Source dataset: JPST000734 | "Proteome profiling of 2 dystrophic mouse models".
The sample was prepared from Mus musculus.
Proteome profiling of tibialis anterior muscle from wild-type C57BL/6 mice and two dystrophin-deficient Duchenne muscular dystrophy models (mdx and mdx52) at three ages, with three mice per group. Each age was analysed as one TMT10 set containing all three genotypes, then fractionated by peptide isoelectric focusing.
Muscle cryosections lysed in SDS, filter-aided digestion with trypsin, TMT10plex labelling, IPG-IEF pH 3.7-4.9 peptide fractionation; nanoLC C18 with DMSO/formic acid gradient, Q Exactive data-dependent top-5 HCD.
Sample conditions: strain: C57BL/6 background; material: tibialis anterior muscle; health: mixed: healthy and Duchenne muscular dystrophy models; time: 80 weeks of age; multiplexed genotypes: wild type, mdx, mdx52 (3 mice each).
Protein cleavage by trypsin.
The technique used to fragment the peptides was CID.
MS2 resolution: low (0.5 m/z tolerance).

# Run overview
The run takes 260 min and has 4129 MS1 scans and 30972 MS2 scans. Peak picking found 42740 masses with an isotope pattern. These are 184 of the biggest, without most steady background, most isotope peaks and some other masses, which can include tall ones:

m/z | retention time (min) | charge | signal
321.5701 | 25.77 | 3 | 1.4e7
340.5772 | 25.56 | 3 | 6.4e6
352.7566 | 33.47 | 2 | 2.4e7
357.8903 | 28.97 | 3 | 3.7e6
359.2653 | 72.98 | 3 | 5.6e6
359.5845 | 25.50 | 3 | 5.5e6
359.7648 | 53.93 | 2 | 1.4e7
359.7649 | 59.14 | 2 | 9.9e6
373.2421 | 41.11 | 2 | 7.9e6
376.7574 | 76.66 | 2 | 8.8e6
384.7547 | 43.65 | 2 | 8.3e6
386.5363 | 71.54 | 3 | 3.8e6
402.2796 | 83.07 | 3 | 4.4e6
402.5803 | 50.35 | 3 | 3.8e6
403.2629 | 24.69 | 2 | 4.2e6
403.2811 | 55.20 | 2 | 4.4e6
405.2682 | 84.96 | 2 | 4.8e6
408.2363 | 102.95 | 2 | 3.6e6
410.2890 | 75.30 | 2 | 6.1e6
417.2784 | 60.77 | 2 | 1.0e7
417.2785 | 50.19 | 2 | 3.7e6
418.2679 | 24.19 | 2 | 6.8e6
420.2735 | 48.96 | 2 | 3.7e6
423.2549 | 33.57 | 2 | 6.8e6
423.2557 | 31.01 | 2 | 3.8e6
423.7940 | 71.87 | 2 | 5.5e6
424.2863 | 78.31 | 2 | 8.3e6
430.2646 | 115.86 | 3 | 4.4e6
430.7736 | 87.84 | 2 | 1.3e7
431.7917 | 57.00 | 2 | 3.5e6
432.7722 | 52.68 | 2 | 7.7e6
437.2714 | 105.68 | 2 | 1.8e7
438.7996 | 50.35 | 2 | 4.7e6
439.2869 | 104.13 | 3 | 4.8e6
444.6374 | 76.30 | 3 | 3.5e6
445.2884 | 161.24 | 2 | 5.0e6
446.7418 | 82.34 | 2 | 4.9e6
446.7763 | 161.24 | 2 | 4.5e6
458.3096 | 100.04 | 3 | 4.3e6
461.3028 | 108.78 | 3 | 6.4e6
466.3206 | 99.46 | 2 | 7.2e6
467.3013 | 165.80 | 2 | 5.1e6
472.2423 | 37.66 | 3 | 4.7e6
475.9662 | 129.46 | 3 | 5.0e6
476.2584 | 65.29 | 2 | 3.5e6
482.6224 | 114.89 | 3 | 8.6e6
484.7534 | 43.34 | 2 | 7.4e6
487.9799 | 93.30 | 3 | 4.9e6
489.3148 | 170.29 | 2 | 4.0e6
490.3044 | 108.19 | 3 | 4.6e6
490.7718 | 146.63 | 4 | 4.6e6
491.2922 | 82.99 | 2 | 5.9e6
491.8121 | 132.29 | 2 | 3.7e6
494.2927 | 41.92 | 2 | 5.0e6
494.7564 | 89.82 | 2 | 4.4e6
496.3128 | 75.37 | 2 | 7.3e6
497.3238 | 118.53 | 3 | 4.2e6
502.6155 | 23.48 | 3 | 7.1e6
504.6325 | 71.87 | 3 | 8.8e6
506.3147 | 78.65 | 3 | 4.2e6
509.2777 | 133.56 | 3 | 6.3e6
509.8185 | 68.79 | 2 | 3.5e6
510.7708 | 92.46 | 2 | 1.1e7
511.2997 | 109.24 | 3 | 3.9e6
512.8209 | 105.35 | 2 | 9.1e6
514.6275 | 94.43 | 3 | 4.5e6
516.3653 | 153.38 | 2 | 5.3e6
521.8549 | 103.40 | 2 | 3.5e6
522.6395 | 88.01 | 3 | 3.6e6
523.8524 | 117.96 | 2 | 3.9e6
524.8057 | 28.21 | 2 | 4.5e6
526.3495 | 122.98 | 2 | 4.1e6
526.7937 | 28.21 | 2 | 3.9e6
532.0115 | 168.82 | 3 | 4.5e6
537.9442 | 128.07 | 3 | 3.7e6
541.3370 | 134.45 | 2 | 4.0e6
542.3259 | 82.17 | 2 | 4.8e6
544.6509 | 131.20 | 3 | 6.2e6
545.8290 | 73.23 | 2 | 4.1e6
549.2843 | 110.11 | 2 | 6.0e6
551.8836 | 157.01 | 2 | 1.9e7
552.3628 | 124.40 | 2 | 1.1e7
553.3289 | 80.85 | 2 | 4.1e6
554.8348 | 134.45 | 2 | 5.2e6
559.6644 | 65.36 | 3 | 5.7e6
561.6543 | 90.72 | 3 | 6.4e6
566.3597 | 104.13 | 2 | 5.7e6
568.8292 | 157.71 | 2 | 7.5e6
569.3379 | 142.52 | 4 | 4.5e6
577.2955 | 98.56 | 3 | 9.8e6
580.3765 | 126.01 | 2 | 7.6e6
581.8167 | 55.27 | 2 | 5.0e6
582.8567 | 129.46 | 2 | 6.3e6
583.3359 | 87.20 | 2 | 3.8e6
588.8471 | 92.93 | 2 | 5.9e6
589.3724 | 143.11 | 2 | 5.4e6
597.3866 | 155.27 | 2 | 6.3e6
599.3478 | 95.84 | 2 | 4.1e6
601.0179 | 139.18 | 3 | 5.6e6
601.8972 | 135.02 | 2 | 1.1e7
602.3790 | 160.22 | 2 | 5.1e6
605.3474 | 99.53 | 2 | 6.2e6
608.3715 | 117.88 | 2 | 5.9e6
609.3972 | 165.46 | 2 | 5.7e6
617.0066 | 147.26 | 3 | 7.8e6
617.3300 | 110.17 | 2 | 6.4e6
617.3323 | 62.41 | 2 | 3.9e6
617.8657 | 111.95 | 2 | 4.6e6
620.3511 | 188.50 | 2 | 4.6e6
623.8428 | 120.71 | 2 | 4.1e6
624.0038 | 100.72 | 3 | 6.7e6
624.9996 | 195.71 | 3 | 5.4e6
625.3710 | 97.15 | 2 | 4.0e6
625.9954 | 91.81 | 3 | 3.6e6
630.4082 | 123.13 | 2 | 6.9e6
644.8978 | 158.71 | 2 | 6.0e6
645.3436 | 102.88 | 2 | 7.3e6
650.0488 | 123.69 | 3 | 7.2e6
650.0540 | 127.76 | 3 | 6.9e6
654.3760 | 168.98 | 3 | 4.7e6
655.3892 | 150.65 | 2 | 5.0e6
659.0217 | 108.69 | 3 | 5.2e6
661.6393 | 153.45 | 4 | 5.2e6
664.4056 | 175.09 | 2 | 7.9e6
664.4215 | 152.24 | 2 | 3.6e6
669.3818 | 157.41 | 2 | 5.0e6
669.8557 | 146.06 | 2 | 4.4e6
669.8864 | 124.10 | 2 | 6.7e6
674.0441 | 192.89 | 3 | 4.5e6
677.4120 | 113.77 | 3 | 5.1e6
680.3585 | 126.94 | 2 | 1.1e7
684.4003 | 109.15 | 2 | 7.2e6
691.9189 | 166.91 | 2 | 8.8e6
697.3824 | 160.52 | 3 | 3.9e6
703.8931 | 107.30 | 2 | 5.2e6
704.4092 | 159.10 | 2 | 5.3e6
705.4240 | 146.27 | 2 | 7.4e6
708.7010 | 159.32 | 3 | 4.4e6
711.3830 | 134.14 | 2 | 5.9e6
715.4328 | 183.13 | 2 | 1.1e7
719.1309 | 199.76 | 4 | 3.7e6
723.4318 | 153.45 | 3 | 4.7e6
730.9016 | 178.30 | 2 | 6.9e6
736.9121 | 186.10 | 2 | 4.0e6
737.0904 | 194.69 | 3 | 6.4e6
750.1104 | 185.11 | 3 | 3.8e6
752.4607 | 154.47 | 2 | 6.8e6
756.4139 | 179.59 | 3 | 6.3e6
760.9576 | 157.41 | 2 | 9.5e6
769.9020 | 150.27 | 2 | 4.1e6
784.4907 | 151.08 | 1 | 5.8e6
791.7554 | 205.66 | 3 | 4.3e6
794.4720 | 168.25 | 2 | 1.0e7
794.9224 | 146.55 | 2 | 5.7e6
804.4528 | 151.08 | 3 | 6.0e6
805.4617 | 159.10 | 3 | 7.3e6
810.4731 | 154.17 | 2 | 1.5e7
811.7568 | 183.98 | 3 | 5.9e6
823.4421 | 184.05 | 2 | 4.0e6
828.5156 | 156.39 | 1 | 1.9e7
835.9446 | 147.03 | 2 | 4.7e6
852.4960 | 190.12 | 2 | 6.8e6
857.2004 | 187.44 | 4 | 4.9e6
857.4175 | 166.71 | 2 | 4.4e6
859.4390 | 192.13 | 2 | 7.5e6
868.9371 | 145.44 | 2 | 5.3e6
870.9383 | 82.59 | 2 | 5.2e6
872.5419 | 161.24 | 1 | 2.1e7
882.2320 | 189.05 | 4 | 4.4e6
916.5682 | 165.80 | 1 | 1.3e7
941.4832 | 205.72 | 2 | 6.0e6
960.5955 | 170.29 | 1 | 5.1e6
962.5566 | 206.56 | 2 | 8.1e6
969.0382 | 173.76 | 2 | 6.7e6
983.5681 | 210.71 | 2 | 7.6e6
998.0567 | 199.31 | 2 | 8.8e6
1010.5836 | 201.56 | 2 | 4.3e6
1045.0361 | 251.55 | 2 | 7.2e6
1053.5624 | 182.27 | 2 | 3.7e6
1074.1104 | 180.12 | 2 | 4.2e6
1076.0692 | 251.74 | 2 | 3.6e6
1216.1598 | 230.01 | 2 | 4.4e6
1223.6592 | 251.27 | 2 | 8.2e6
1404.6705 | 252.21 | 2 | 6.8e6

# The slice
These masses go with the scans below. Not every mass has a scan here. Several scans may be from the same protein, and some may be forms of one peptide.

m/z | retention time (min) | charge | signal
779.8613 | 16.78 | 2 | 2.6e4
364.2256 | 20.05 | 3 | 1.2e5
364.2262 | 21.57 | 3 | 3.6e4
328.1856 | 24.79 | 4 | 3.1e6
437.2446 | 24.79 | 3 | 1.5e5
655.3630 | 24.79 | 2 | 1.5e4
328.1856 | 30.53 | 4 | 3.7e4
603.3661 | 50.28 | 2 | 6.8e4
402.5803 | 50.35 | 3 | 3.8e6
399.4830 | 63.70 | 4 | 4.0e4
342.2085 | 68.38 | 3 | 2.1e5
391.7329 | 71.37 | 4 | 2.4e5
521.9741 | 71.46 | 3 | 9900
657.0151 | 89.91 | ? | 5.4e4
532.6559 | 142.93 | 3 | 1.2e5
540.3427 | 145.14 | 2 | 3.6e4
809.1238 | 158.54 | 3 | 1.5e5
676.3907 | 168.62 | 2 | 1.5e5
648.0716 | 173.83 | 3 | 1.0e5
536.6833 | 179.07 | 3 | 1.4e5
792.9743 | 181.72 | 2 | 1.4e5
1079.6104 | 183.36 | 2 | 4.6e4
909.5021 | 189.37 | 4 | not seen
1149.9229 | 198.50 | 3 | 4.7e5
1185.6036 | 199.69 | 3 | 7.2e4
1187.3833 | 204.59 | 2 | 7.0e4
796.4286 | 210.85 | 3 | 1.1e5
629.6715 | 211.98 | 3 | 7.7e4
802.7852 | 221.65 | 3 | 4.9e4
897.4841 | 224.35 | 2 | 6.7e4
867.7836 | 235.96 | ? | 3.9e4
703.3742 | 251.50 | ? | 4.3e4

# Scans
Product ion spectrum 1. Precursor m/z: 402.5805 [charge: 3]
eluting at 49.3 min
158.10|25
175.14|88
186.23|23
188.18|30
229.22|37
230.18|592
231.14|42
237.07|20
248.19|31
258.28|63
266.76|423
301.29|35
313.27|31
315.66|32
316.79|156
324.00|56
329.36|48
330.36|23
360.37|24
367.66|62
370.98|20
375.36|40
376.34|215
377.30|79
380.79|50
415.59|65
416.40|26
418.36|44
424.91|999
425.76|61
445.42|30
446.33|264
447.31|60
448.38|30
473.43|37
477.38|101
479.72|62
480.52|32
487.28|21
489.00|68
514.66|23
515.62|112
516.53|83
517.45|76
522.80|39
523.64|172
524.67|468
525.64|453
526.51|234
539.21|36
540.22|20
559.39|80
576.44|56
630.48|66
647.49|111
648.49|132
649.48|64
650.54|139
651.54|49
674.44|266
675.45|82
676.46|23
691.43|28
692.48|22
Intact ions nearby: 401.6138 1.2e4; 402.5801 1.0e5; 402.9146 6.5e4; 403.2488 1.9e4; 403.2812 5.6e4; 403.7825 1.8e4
Peptide matches: {"(tmt)-FQAALALSR": 0.90}
Interpreted peaks: y1 at 175.14, y3 at 375.36, y4 at 446.33, y4 13C at 447.31, a2 at 477.38, y5 at 559.39, b3 at 576.44, y6 at 630.48, b4 at 647.49

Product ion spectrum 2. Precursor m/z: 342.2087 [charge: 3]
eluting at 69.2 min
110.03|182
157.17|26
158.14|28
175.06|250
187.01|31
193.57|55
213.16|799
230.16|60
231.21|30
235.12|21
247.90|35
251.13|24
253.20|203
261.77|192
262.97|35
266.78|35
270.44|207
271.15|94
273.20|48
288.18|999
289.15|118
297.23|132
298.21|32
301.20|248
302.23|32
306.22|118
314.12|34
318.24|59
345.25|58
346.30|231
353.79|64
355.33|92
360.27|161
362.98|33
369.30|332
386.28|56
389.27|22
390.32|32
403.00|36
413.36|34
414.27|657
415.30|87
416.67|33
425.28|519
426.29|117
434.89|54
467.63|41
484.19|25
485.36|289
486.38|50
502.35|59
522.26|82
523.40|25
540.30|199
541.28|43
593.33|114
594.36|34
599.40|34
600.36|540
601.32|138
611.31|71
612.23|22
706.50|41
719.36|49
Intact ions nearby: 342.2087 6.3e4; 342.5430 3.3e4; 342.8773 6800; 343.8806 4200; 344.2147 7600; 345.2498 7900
Peptide matches: {"(tmt)-AIADHIR": 0.99}
Interpreted peaks: immonium H at 110.03, y1 at 175.06, y3^2+ at 213.16, y4-H2O^2+ at 261.77, a1 at 273.20, y2 at 288.18, y5-H2O^2+ at 297.23, b1 at 301.20, y5^2+ at 306.22, b5-H2O^2+ at 360.27, b5^2+ at 369.30, a2 at 386.28, b2 at 414.27, b2 13C at 415.30, y3 at 425.28, y3 13C at 426.29, b3 at 485.36, b3 13C at 486.38, y4-H2O at 522.26, y4-H2O 13C at 523.40, y4 at 540.30, y4 13C at 541.28, y5-H2O at 593.33, y5-H2O 13C at 594.36, b4 at 600.36, b4 13C at 601.32, y5 at 611.31, y5 13C at 612.23, b5-H2O at 719.36

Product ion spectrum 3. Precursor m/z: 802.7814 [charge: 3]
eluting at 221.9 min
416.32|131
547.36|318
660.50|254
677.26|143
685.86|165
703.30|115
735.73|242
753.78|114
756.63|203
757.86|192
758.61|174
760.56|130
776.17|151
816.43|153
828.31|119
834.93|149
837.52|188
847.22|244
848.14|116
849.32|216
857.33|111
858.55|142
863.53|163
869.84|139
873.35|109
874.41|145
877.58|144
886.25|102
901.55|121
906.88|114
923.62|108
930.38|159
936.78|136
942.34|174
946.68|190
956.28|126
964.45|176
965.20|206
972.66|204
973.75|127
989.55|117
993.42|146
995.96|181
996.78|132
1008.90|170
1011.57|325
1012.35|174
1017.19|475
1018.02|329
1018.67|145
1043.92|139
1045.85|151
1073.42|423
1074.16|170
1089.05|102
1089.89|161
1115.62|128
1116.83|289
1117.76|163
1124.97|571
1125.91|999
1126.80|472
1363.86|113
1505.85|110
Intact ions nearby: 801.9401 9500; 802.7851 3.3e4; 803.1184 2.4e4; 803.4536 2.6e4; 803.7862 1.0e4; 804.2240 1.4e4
Peptide matches: {"(tmt)-SVMLQIAATE(me)LEK(tmt)EESR": 0.50, "(tmt)-SVMLQIAATELE(me)K(tmt)EESR": 0.15, "(tmt)-SVMLQIAATELEK(tmt)E(me)ESR": 0.15, "(tmt)-SVMLQIAATELEK(tmt)EE(me)SR": 0.05}
Interpreted peaks, assuming the first: b2 at 416.32, b3 at 547.36, b4 at 660.50, y11^2+ at 753.78, b12-H2O^2+ at 756.63, a5 at 760.56, y13^2+ at 874.41, y5 at 877.58, b6 at 901.55, b7 at 972.66, b7 13C at 973.75, y6-NH3 at 989.55, y15^2+ at 995.96, b14^2+ at 1008.90, y16^2+ at 1045.85, b15^2+ at 1073.42, b16^2+ at 1116.83, y9 at 1363.86, y11 at 1505.85

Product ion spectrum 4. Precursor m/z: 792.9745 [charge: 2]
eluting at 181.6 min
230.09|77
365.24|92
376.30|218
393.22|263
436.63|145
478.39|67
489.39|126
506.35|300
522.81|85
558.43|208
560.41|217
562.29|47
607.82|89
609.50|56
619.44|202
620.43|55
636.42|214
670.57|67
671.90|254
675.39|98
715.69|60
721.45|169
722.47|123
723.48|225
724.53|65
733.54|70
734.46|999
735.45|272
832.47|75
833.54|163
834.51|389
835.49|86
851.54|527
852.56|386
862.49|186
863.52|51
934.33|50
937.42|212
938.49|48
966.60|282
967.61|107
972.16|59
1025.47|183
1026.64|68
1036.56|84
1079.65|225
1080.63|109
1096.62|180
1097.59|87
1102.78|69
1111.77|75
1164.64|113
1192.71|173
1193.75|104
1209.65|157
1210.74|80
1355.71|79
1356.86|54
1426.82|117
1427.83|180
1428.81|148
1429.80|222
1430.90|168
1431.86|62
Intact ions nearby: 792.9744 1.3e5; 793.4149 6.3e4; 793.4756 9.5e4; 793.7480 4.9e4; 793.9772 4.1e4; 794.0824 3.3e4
Peptide matches: {"(tmt)-YLLDQYALK(tmt)": 0.99}
Interpreted peaks: a1 at 365.24, y1 at 376.30, b1 at 393.22, a2 at 478.39, y2 at 489.39, b2 at 506.35, y3 at 560.41, b3 at 619.44, b3 13C at 620.43, y4 at 723.48, y4 13C at 724.53, b4 at 734.46, b4 13C at 735.45, y5-H2O at 833.54, y5-NH3 or a5 at 834.51, y5 at 851.54, b5 at 862.49, b5 13C at 863.52, y6 at 966.60, y6 13C at 967.61, b6 at 1025.47, b6 13C at 1026.64, y7 at 1079.65, y7 13C at 1080.63, b7 at 1096.62, b7 13C at 1097.59, y8 at 1192.71, y8 13C at 1193.75, b8 at 1209.65, b8 13C at 1210.74

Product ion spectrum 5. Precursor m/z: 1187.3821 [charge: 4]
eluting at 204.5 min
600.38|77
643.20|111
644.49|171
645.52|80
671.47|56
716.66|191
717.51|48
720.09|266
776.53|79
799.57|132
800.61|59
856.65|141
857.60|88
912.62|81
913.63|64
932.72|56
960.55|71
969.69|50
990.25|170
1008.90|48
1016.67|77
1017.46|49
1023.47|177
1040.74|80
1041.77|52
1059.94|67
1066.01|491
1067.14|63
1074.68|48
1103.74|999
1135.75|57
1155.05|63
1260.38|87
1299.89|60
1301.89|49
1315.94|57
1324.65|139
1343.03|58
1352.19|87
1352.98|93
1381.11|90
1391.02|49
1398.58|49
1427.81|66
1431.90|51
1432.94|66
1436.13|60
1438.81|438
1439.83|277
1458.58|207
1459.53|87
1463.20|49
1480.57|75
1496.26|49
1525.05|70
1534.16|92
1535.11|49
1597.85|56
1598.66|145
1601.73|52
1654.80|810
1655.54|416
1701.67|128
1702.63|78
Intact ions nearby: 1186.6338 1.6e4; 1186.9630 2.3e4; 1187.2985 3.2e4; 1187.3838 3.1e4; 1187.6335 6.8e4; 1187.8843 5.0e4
Peptide matches: {"(tmt)-LQAIHLEGEK(tmt)EIVIYQDDLEGDVQIPGPPTNVQASEVSR with an M+1 precursor": 0.45, "(tmt)-LQAIHLEGEK(tmt)EIVIYQDDLEGDVQIPGPPTN(deam)VQASEVSR": 0.10, "(tmt)-LQ(deam)AIHLEGEK(tmt)EIVIYQDDLEGDVQIPGPPTNVQASEVSR": 0.10, "(tmt)-LQAIHLEGEK(tmt)EIVIYQ(deam)DDLEGDVQIPGPPTNVQASEVSR": 0.10}
Interpreted peaks, assuming the first: y12^2+ at 643.20, y13^2+ at 671.47, y14^2+ at 720.09, b22^3+ at 990.25, y20^2+ at 1040.74, b24^3+ at 1066.01, b8-NH3 at 1074.68, b25^3+ at 1103.74, y13-NH3 or b19-H2O^2+ at 1324.65, y14 at 1438.81, y14 13C at 1439.83, b23^2+ at 1534.16, b24^2+ at 1597.85, b25^2+ at 1654.80

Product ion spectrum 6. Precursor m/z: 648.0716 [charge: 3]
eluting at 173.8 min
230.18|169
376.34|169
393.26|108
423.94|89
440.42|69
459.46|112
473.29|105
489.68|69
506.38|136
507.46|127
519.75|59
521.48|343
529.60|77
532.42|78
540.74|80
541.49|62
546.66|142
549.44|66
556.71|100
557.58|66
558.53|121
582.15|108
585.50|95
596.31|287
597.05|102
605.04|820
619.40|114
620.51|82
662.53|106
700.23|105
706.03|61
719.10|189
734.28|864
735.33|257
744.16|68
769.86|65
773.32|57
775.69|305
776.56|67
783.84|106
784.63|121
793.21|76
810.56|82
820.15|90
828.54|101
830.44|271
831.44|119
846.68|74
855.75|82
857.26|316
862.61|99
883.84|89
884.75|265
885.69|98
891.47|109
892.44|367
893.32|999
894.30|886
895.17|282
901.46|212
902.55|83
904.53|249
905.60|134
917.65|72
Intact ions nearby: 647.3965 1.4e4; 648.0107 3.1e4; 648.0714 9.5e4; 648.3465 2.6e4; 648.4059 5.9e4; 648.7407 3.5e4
Relative to scan 4, this peptide measures about 357.26 Da heavier. The peaks in common include that scan's b1, b2, b3, b4, b5 and y1. Moved by the same mass: scan 4's y2 to 846.68 (y3 here), y3 to 917.65 (y4 here).
Peptide matches: {"(tmt)-YLLDQYALK(tmt)K(tmt)": 0.99}
Interpreted peaks: y1 at 376.34, b1 at 393.26, y4^2+ at 459.46, b2 at 506.38, y6^2+ at 605.04, b3 at 619.40, y7^2+ at 662.53, y8^2+ at 719.10, b4 at 734.28, b4 13C at 735.33, y9^2+ at 775.69, y3 at 846.68, b5 at 862.61, y4 at 917.65

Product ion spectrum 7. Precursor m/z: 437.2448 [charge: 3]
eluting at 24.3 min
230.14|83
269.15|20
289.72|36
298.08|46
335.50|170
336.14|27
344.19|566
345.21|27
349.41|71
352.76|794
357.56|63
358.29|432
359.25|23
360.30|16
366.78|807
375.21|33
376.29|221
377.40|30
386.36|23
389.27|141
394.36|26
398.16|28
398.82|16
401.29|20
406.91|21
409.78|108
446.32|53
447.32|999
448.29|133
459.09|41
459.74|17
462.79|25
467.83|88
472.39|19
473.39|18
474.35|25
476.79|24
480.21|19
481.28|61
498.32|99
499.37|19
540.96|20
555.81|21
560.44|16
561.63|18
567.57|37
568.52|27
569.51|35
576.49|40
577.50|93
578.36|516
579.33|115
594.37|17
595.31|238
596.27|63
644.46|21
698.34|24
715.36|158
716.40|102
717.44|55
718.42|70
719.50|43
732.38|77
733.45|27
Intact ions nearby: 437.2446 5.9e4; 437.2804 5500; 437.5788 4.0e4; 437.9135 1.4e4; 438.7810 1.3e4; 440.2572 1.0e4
Peptide matches: {"(tmt)-HNNHMAK(tmt)": 0.99}
Interpreted peaks: y4^2+ or y1-H2O at 358.29, b4^2+ at 366.78, y1 at 376.29, y1 13C at 377.40, y2 at 447.32, y2 13C at 448.29, b6^2+ at 467.83, b2 at 481.28, y3 at 578.36, y3 13C at 579.33, b3 at 595.31, b3 13C at 596.27, y4 at 715.36, b4 at 732.38, b4 13C at 733.45

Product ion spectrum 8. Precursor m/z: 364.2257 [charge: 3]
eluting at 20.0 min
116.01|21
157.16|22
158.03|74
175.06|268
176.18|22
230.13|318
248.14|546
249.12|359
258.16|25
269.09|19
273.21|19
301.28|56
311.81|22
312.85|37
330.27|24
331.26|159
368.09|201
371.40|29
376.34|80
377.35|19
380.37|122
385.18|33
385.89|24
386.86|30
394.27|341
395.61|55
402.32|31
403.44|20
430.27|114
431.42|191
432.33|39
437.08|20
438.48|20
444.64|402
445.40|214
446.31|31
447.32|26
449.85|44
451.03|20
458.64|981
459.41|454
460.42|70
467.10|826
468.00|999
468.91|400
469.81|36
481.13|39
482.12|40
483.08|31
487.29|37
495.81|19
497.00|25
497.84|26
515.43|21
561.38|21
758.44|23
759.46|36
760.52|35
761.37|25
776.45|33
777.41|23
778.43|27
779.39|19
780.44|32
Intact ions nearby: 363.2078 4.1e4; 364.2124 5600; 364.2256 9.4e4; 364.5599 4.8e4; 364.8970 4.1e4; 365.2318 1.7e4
Peptide matches: {"(tmt)-TVTTQRR": 0.30, "(tmt)-AQFLAGVR": 0.20}
Interpreted peaks, assuming the first: y1 at 175.06, y3^2+ at 230.13, y2 or b1 at 331.26, a2 at 402.32, b2 at 430.27, b6^2+ at 458.64

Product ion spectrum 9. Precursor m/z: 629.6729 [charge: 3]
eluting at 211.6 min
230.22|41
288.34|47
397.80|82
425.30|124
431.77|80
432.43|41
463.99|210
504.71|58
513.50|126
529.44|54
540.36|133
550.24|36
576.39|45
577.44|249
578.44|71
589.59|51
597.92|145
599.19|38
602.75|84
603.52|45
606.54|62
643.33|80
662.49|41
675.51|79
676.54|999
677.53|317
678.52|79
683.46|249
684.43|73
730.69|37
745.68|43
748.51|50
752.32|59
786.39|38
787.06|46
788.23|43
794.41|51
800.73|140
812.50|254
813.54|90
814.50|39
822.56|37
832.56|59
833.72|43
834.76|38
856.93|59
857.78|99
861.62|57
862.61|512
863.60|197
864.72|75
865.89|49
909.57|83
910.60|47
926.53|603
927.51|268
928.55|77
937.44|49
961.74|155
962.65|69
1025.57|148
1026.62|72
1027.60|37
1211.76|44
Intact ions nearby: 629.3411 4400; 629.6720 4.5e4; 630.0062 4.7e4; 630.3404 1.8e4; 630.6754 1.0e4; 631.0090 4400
Peptide matches: {"(tmt)-SFLVWVNEE(me)DHLR": 0.85}
Interpreted peaks: y2 at 288.34, y6-H2O^2+ at 397.80, y3 at 425.30, b5^2+ or y10-H2O^3+ at 431.77, y7^2+ at 463.99, y8^2+ at 513.50, b7-H2O^2+ at 529.44, y4 at 540.36, b3 at 577.44, b3 13C at 578.44, b8^2+ at 602.75, y9^2+ at 606.54, b4 at 676.54, b4 13C at 677.53, y5 at 683.46, y5 13C at 684.43, b11^2+ at 800.73, y6 at 812.50, y6 13C at 813.54, b5 at 862.61, b5 13C at 863.60, y7-NH3 at 909.57, y7-NH3 13C at 910.60, y7 at 926.53, y7 13C at 927.51, b6 at 961.74, b6 13C at 962.65, y8 at 1025.57, y8 13C at 1026.62, y9 at 1211.76

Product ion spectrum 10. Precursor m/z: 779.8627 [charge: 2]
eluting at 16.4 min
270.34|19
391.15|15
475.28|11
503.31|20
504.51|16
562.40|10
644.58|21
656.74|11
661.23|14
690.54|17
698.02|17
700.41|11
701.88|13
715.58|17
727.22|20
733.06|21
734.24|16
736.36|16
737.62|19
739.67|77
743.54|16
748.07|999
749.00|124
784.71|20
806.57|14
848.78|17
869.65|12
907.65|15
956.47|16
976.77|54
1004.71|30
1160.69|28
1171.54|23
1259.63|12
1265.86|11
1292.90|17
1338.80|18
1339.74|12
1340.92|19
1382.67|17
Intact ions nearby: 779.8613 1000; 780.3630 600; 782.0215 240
Peptide matches: {"(tmt)-ASSQSSAGAM(ox)TC(cam)R": 0.90}
Interpreted peaks: b9 at 976.77, y11 at 1171.54

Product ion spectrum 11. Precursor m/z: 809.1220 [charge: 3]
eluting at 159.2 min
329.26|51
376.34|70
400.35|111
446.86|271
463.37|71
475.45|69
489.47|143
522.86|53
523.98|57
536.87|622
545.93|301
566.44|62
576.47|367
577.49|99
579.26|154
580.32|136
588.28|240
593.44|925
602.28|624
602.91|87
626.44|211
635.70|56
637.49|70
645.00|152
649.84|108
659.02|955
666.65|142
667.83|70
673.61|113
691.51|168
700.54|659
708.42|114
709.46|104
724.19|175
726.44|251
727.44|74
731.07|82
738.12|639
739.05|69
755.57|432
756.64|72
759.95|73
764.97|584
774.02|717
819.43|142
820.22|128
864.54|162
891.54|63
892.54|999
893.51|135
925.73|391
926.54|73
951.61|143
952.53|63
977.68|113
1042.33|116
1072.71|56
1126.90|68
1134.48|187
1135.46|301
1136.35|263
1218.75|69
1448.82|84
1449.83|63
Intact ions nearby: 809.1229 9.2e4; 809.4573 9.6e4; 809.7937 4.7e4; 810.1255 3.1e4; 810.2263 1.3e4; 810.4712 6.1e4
Peptide matches: {"(tmt)-LNYK(tmt)PQEE(me)YPDLSK(tmt)": 0.65, "(tmt)-LNYK(tmt)PQE(me)EYPDLSK(tmt)": 0.25}
Interpreted peaks, assuming the first: y1 at 376.34, y2 at 463.37, b4^2+ at 489.47, y3 at 576.47, y3 13C at 577.49, b6^2+ or b3-H2O at 602.28, y11^3+ at 602.91, b7^2+ at 666.65, y4 at 691.51, b8^2+ at 738.12, b9^2+ at 819.43, b11^2+ at 925.73, y6 at 951.61, y6 13C at 952.53, b4 at 977.68, y13^2+ at 1042.33, y10 at 1448.82, y10 13C at 1449.83

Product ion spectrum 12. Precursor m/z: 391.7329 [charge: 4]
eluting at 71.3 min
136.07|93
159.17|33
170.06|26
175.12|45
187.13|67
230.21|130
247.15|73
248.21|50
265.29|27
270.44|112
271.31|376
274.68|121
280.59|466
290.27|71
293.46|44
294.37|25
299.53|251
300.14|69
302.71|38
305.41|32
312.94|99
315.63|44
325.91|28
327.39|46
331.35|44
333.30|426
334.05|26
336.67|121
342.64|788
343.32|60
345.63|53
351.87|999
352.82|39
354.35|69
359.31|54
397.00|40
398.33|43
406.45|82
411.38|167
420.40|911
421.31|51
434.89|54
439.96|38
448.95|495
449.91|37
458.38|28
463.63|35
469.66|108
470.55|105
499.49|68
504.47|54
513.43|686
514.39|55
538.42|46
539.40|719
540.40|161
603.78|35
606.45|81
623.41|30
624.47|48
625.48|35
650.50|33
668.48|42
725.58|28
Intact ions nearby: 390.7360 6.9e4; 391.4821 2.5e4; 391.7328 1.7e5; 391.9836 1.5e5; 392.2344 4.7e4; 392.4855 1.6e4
Peptide matches: {"(tmt)-K(tmt)DHGEYK(tmt)": 0.98}
Interpreted peaks: immonium Y at 136.07, y2^2+ at 270.44, b4^3+ at 299.53, b5^3+ at 342.64, b2^2+ at 351.87, b3^2+ at 420.40, b4^2+ at 448.95, b5^2+ at 513.43, y2 at 539.40, y2 13C at 540.40, y3 at 668.48

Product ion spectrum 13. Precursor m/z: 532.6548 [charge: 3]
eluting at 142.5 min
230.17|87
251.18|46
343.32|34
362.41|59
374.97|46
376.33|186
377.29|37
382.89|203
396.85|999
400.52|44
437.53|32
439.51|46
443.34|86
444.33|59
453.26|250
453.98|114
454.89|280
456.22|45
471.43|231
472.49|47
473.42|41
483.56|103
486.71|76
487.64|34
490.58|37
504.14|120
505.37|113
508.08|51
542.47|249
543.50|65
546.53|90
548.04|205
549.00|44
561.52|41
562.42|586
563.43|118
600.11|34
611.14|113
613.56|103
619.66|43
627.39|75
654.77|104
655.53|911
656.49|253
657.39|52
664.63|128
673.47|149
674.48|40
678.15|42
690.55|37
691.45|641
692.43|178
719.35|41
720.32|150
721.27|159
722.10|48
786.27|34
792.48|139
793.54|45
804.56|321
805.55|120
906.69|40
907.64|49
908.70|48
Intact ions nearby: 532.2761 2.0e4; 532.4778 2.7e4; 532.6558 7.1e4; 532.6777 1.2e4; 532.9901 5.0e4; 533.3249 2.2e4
Peptide matches: {"(tmt)-LQAIHLEGEK(tmt)": 0.99}
Interpreted peaks: b1 at 343.32, y1 at 376.33, y1 13C at 377.29, b5^2+ at 396.85, a2 at 443.34, b6^2+ or b2-H2O at 453.26, b2 at 471.43, b2 13C at 472.49, y2 at 505.37, b3 at 542.47, b3 13C at 543.50, b8^2+ at 546.53, y3 at 562.42, b9^2+ at 611.14, y9^2+ at 627.39, b4 at 655.53, b4 13C at 656.49, y4-H2O at 673.47, y4 at 691.45, y4 13C at 692.43, b5 at 792.48, b5 13C at 793.54, y5 at 804.56, y5 13C at 805.55

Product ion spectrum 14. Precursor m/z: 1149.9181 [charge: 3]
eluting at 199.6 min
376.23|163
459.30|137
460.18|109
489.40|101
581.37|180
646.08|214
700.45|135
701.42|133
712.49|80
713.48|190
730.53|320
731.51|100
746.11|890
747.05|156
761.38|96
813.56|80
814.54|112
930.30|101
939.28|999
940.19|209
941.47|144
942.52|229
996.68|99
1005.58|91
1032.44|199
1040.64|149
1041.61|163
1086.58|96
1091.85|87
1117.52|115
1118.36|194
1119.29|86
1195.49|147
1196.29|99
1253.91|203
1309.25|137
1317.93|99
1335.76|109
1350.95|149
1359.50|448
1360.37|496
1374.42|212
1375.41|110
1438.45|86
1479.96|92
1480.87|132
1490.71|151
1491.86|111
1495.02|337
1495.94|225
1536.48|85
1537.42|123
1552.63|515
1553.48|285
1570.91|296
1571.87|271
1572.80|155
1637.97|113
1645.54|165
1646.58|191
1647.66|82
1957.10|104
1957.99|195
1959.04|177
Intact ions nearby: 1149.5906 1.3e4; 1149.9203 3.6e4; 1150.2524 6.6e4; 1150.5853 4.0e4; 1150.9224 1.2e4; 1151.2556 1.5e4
Peptide matches: {"(tmt)-N(deam)DLQLQVQSEADSLADAEERC(cam)DQLIK(tmt)": 0.45, "(tmt)-NDLQLQ(deam)VQSEADSLADAEERC(cam)DQLIK(tmt)": 0.15, "(tmt)-NDLQ(deam)LQVQSEADSLADAEERC(cam)DQLIK(tmt)": 0.10, "(tmt)-NDLQLQVQSEADSLADAEERC(cam)DQLIK(tmt) with an M+1 precursor": 0.10}
Interpreted peaks, assuming the first: y1 at 376.23, y2 at 489.40, y7^2+ at 581.37, y8^2+ at 646.08, y4-H2O at 712.49, y4-NH3 at 713.48, y4 at 730.53, y4 13C at 731.51, y10^2+ at 746.11, b5 at 814.54, y14^2+ at 939.28, b6 at 942.52, y15^2+ at 996.68, y6 at 1005.58, y16^2+ at 1032.44, b7 at 1041.61, y20^2+ at 1253.91, y21^2+ at 1317.93, b22^2+ at 1359.50, y22^2+ at 1374.42, y23^2+ at 1438.45, y10 at 1490.71, y10 13C at 1491.86, y24^2+ at 1495.02, y25^2+ at 1552.63, b16 at 1957.99, b16 13C at 1959.04

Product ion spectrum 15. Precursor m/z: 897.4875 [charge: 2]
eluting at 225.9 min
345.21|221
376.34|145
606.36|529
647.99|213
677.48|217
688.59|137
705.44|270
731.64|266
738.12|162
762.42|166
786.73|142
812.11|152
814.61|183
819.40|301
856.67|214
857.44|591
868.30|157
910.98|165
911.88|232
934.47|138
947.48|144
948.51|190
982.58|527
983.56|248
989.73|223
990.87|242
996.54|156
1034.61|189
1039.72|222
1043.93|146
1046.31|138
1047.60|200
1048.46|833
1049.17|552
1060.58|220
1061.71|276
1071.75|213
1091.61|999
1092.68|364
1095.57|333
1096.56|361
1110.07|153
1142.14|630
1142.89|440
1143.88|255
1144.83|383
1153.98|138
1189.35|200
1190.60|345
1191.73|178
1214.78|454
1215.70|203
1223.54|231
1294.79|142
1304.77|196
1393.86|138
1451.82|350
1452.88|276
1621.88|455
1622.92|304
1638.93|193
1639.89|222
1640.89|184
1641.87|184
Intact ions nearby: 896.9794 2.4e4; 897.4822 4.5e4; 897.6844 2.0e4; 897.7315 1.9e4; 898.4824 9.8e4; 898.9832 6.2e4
Peptide matches: no peptide assigned

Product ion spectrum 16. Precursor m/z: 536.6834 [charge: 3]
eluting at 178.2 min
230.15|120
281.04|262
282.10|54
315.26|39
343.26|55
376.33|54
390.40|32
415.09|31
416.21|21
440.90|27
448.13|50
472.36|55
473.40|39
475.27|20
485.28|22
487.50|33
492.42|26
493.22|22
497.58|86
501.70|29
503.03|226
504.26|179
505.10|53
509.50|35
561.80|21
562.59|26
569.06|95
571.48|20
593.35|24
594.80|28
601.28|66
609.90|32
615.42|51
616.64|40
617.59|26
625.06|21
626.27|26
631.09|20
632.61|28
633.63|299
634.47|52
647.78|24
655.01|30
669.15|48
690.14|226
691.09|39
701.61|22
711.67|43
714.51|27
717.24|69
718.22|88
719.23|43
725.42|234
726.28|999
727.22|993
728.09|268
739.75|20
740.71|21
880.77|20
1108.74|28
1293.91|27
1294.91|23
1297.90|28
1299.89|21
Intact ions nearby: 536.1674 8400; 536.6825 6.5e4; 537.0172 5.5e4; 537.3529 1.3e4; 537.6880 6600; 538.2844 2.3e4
Peptide matches: {"(tmt)-IEE(me)IFK(tmt)K(tmt)": 0.35}
Interpreted peaks: a1 at 315.26, b1 at 343.26, y1 at 376.33, y3^2+ at 440.90, b2 at 472.36, y4^2+ at 497.58, y5^2+ at 569.06, b3 at 615.42, y6^2+ at 633.63, y3 at 880.77

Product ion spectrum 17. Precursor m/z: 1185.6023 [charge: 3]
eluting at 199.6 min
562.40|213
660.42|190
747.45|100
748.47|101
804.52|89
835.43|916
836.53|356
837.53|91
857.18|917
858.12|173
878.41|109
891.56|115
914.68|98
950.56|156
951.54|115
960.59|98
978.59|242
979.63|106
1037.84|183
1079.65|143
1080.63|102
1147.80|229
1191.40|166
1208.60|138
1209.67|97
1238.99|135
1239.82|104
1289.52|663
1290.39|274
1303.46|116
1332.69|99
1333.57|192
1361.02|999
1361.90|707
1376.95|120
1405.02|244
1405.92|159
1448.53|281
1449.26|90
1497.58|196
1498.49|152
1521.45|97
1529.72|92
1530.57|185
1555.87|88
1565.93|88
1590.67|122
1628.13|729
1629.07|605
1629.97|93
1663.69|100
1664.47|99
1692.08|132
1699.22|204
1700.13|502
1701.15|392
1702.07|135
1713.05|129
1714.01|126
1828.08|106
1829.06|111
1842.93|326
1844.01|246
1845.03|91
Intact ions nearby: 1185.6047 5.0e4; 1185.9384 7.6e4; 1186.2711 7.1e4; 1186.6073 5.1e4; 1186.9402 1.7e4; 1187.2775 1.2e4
Peptide matches: {"(tmt)-APVYSGSSPVSGYFVDFK(tmt)EEDSGEWK(tmt)": 0.99}
Interpreted peaks: y2 at 562.40, b4 at 660.42, b5 at 747.45, y4 at 748.47, b6 at 804.52, y5 at 835.43, y5 13C at 836.53, y10^2+ at 857.18, b7 at 891.56, y11^2+ at 914.68, y6 at 950.56, y6 13C at 951.54, b8 at 978.59, b8 13C at 979.63, y13^2+ at 1037.84, y15^2+ at 1147.80, y16^2+ at 1191.40, y8 at 1208.60, y8 13C at 1209.67, b19^2+ at 1238.99, y18^2+ at 1289.52, b20^2+ at 1303.46, y19^2+ at 1332.69, b21^2+ at 1361.02, y21^2+ at 1405.02, y22^2+ at 1448.53, b24^2+ at 1497.58, y23^2+ at 1529.72, y9 at 1565.93, b25^2+ at 1590.67, y25^2+ at 1628.13, y10 at 1713.05, y10 13C at 1714.01, y11 at 1828.08, y11 13C at 1829.06, b16 at 1842.93, b16 13C at 1844.01

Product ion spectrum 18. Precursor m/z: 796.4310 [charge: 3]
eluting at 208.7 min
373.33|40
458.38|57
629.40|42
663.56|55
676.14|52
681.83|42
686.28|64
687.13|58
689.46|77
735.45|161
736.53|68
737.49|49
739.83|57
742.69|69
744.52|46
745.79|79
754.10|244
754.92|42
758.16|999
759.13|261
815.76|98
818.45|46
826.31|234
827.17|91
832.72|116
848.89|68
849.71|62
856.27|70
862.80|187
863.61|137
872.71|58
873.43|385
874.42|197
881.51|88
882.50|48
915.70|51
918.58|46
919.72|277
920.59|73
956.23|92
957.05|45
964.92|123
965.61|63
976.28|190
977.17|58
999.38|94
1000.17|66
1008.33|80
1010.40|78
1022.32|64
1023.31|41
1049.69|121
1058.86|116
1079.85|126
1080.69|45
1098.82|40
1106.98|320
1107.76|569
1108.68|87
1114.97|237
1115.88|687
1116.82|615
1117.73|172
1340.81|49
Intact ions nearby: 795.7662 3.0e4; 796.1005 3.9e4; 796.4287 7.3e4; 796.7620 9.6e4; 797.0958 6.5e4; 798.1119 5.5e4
Peptide matches: {"(tmt)-EMAAQIREVEQSRQEVVR": 0.80}
Interpreted peaks: y3 at 373.33, y12^2+ or b11^2+ at 758.16, y7 or b6 at 873.43, b15-H2O^2+ or b15-NH3^2+ at 999.38, b15^2+ at 1008.33, b17^2+ at 1106.98

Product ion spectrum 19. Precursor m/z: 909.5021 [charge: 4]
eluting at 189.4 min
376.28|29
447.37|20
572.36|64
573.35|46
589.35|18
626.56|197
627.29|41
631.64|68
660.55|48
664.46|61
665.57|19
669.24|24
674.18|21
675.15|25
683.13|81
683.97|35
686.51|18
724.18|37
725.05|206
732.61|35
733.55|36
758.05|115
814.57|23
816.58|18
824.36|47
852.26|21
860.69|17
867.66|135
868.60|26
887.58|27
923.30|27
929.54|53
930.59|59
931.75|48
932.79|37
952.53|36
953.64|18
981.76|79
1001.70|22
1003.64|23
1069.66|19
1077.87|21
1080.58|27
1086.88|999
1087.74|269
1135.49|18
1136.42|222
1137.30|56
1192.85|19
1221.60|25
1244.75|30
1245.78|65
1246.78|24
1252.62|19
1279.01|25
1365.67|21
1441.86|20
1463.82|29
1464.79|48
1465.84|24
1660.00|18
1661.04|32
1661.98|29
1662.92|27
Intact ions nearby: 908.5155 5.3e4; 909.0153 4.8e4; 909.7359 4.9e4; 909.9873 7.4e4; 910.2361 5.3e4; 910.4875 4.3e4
Peptide matches: {"(tmt)-VTLGFFLPFMVM(ox)AFC(cam)YTIIIHTLVQAK(tmt)": 0.30, "(tmt)-VTLGFFLPFM(ox)VMAFC(cam)YTIIIHTLVQAK(tmt)": 0.30}
Interpreted peaks, assuming the first: y1 at 376.28, y2 at 447.37, y9^2+ or b9^2+ at 626.56, y10^2+ at 683.13, y11^2+ at 733.55, y16^2+ at 1077.87, b8-H2O at 1086.88, b8-H2O 13C at 1087.74, b17^2+ at 1136.42, b11-H2O at 1463.82

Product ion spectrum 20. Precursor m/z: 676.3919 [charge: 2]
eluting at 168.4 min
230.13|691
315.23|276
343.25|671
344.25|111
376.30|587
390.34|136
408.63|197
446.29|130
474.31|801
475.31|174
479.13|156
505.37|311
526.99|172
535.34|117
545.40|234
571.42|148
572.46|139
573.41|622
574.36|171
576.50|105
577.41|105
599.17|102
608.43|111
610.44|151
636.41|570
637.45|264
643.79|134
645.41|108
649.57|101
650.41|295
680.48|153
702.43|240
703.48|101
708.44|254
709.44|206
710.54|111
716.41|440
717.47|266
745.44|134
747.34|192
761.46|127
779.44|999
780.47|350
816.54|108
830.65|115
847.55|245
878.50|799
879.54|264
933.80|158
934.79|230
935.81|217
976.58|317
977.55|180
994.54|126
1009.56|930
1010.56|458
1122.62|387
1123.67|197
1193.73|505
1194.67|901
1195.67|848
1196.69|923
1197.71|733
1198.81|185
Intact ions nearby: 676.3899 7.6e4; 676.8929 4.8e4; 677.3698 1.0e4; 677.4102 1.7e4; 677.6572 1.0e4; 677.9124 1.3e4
Peptide matches: {"(tmt)-LMVE(me)MEK(tmt)": 0.90}
Interpreted peaks: a1 at 315.23, b1 at 343.25, y1 at 376.30, y4^2+ at 390.34, a2 at 446.29, b2 at 474.31, b2 13C at 475.31, y2 at 505.37, a3 at 545.40, b3 at 573.41, b3 13C at 574.36, y3 at 636.41, y3 13C at 637.45, b4 at 716.41, b4 13C at 717.47, y4-H2O at 761.46, y4 at 779.44, y4 13C at 780.47, b5 at 847.55, y5 at 878.50, y5 13C at 879.54, b6 at 976.58, b6 13C at 977.55, y6 at 1009.56, y6 13C at 1010.56

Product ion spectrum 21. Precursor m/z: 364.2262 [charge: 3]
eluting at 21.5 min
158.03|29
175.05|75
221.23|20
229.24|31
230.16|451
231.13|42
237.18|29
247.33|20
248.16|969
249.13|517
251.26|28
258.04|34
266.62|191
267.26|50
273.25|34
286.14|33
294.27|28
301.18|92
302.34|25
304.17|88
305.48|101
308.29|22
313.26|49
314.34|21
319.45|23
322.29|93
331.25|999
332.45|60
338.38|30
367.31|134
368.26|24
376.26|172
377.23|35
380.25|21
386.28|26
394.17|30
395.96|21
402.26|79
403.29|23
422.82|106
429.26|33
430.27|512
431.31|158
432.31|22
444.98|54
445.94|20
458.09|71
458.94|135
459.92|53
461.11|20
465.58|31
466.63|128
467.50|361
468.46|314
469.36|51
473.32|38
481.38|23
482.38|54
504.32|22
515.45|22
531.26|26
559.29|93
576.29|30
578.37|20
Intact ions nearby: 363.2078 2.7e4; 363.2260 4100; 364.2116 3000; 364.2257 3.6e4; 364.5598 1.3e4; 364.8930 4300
Peptide matches: {"(tmt)-TVTTQRR": 0.30}
Interpreted peaks: y1 at 175.05, y3^2+ at 230.16, y5-H2O^2+ at 322.29, y2 or b1 at 331.25, a2 at 402.26, b2 at 430.27, b2 13C at 431.31, b6^2+ at 458.94, b3 at 531.26

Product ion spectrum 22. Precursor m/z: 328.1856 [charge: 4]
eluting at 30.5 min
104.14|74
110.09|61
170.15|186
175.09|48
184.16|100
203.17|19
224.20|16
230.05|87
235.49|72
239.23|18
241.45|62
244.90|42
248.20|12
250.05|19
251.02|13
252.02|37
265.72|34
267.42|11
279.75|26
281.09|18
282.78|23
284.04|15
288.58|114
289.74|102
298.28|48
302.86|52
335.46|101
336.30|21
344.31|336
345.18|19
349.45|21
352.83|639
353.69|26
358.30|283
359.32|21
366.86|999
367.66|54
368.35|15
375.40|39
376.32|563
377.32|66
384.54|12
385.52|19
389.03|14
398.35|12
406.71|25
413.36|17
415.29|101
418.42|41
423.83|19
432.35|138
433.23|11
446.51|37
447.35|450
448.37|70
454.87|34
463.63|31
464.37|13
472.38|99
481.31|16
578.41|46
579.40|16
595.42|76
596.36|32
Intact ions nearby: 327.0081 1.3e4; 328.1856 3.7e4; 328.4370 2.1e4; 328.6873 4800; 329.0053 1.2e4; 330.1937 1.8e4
Same neutral mass as scan 7, in a different charge state, but 6 min later. The peaks in common include that scan's b3, b4^2+, y1 and y2.
Peptide matches: {"(tmt)-HNNHMAK(tmt)": 0.99}
Interpreted peaks: immonium M at 104.14, immonium H at 110.09, b1^2+ at 184.16, b5^3+ at 288.58, b4^2+ at 366.86, y1 at 376.32, y1 13C at 377.32, y5^2+ at 415.29, b5^2+ at 432.35, y2 at 447.35, y2 13C at 448.37, y6^2+ at 472.38, b3 at 595.42, b3 13C at 596.36

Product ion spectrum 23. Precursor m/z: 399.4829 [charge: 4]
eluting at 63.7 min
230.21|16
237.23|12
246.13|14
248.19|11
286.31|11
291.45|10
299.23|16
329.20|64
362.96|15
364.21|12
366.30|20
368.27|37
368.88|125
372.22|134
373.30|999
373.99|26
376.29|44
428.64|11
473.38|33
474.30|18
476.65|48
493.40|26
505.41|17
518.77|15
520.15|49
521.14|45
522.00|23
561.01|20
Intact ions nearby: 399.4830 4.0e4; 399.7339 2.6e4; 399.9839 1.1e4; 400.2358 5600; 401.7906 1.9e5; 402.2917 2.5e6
Peptide matches: {"(tmt)-DEVYQILEK(tmt)": 0.90}
Interpreted peaks: b4^2+ at 368.88, y1 at 376.29

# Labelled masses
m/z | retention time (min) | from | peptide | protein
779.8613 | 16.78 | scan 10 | (tmt)-ASSQSSAGAM(ox)TC(cam)R | Myom2
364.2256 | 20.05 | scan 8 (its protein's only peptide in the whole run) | (tmt)-TVTTQRR (only a guess) | Adora3, if the peptide is right (rests on one peptide)
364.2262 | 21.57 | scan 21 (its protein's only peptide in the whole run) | (tmt)-TVTTQRR (only a guess) | Adora3, if the peptide is right (rests on one peptide)
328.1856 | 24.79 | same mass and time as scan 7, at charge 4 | (tmt)-HNNHMAK(tmt) | Ckm (or a close relative)
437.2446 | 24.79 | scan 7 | (tmt)-HNNHMAK(tmt) | Ckm (or a close relative)
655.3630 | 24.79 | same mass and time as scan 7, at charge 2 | (tmt)-HNNHMAK(tmt) | Ckm (or a close relative)
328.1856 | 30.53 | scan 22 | (tmt)-HNNHMAK(tmt) | Ckm (or a close relative)
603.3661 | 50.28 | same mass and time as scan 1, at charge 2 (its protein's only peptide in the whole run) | (tmt)-FQAALALSR | Kifbp (rests on one peptide)
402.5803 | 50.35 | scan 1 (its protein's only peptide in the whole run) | (tmt)-FQAALALSR | Kifbp (rests on one peptide)
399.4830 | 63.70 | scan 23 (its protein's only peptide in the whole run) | (tmt)-DEVYQILEK(tmt) | Kif11 (rests on one peptide)
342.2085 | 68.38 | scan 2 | (tmt)-AIADHIR | Mdh1
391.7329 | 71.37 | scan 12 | (tmt)-K(tmt)DHGEYK(tmt) | Myom2
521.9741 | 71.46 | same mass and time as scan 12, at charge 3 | (tmt)-K(tmt)DHGEYK(tmt) | Myom2
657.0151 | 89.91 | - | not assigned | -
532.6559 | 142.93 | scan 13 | (tmt)-LQAIHLEGEK(tmt) | Myom2
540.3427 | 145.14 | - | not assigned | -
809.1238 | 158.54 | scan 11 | (tmt)-LNYK(tmt)PQEE(me)YPDLSK(tmt) (site uncertain) | Ckm
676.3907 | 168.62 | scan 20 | (tmt)-LMVE(me)MEK(tmt) | Ckm
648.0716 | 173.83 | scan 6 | (tmt)-YLLDQYALK(tmt)K(tmt) | Myom2
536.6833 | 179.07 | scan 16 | (tmt)-IEE(me)IFK(tmt)K(tmt) (only a guess) | Ckm, if the peptide is right
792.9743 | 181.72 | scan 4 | (tmt)-YLLDQYALK(tmt) | Myom2
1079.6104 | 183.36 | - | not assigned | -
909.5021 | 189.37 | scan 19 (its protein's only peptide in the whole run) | (tmt)-VTLGFFLPFMVM(ox)AFC(cam)YTIIIHTLVQAK(tmt) (only a guess) | Ccr9, if the peptide is right (rests on one peptide)
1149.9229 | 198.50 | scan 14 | (tmt)-N(deam)DLQLQVQSEADSLADAEERC(cam)DQLIK(tmt) (modification uncertain) | Myh1
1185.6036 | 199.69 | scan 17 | (tmt)-APVYSGSSPVSGYFVDFK(tmt)EEDSGEWK(tmt) | Myom2
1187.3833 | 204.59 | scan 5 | (tmt)-LQAIHLEGEK(tmt)EIVIYQDDLEGDVQIPGPPTNVQASEVSR with an M+1 precursor (only a guess) | Myom2, if the peptide is right
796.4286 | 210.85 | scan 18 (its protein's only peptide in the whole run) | (tmt)-EMAAQIREVEQSRQEVVR (uncertain) | Cenatac, if the peptide is right (rests on one peptide)
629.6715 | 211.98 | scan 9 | (tmt)-SFLVWVNEE(me)DHLR | Ckm
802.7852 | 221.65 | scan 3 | (tmt)-SVMLQIAATE(me)LEK(tmt)EESR (site uncertain) | Tnni2
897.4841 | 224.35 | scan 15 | not assigned | -
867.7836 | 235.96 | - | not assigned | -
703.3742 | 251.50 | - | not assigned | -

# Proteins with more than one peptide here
- Scans 4, 6, 10, 12, 13 and 17: 6 peptides of Myomesin 2 (Myom2, Q14BI5). These scans cover residues 27-36, 57-69, 486-495, 835-860 and 1193-1199 of its 1463 residues. Scan 5 may belong here too.
- Scans 7, 9, 11, 20 and 22: 4 peptides of Creatine kinase M-type (Ckm, P07310). These scans cover residues 12-32, 224-236 and 359-365 of its 381 residues. 1 of the peptides could also come from a close relative. Scan 16 may belong here too.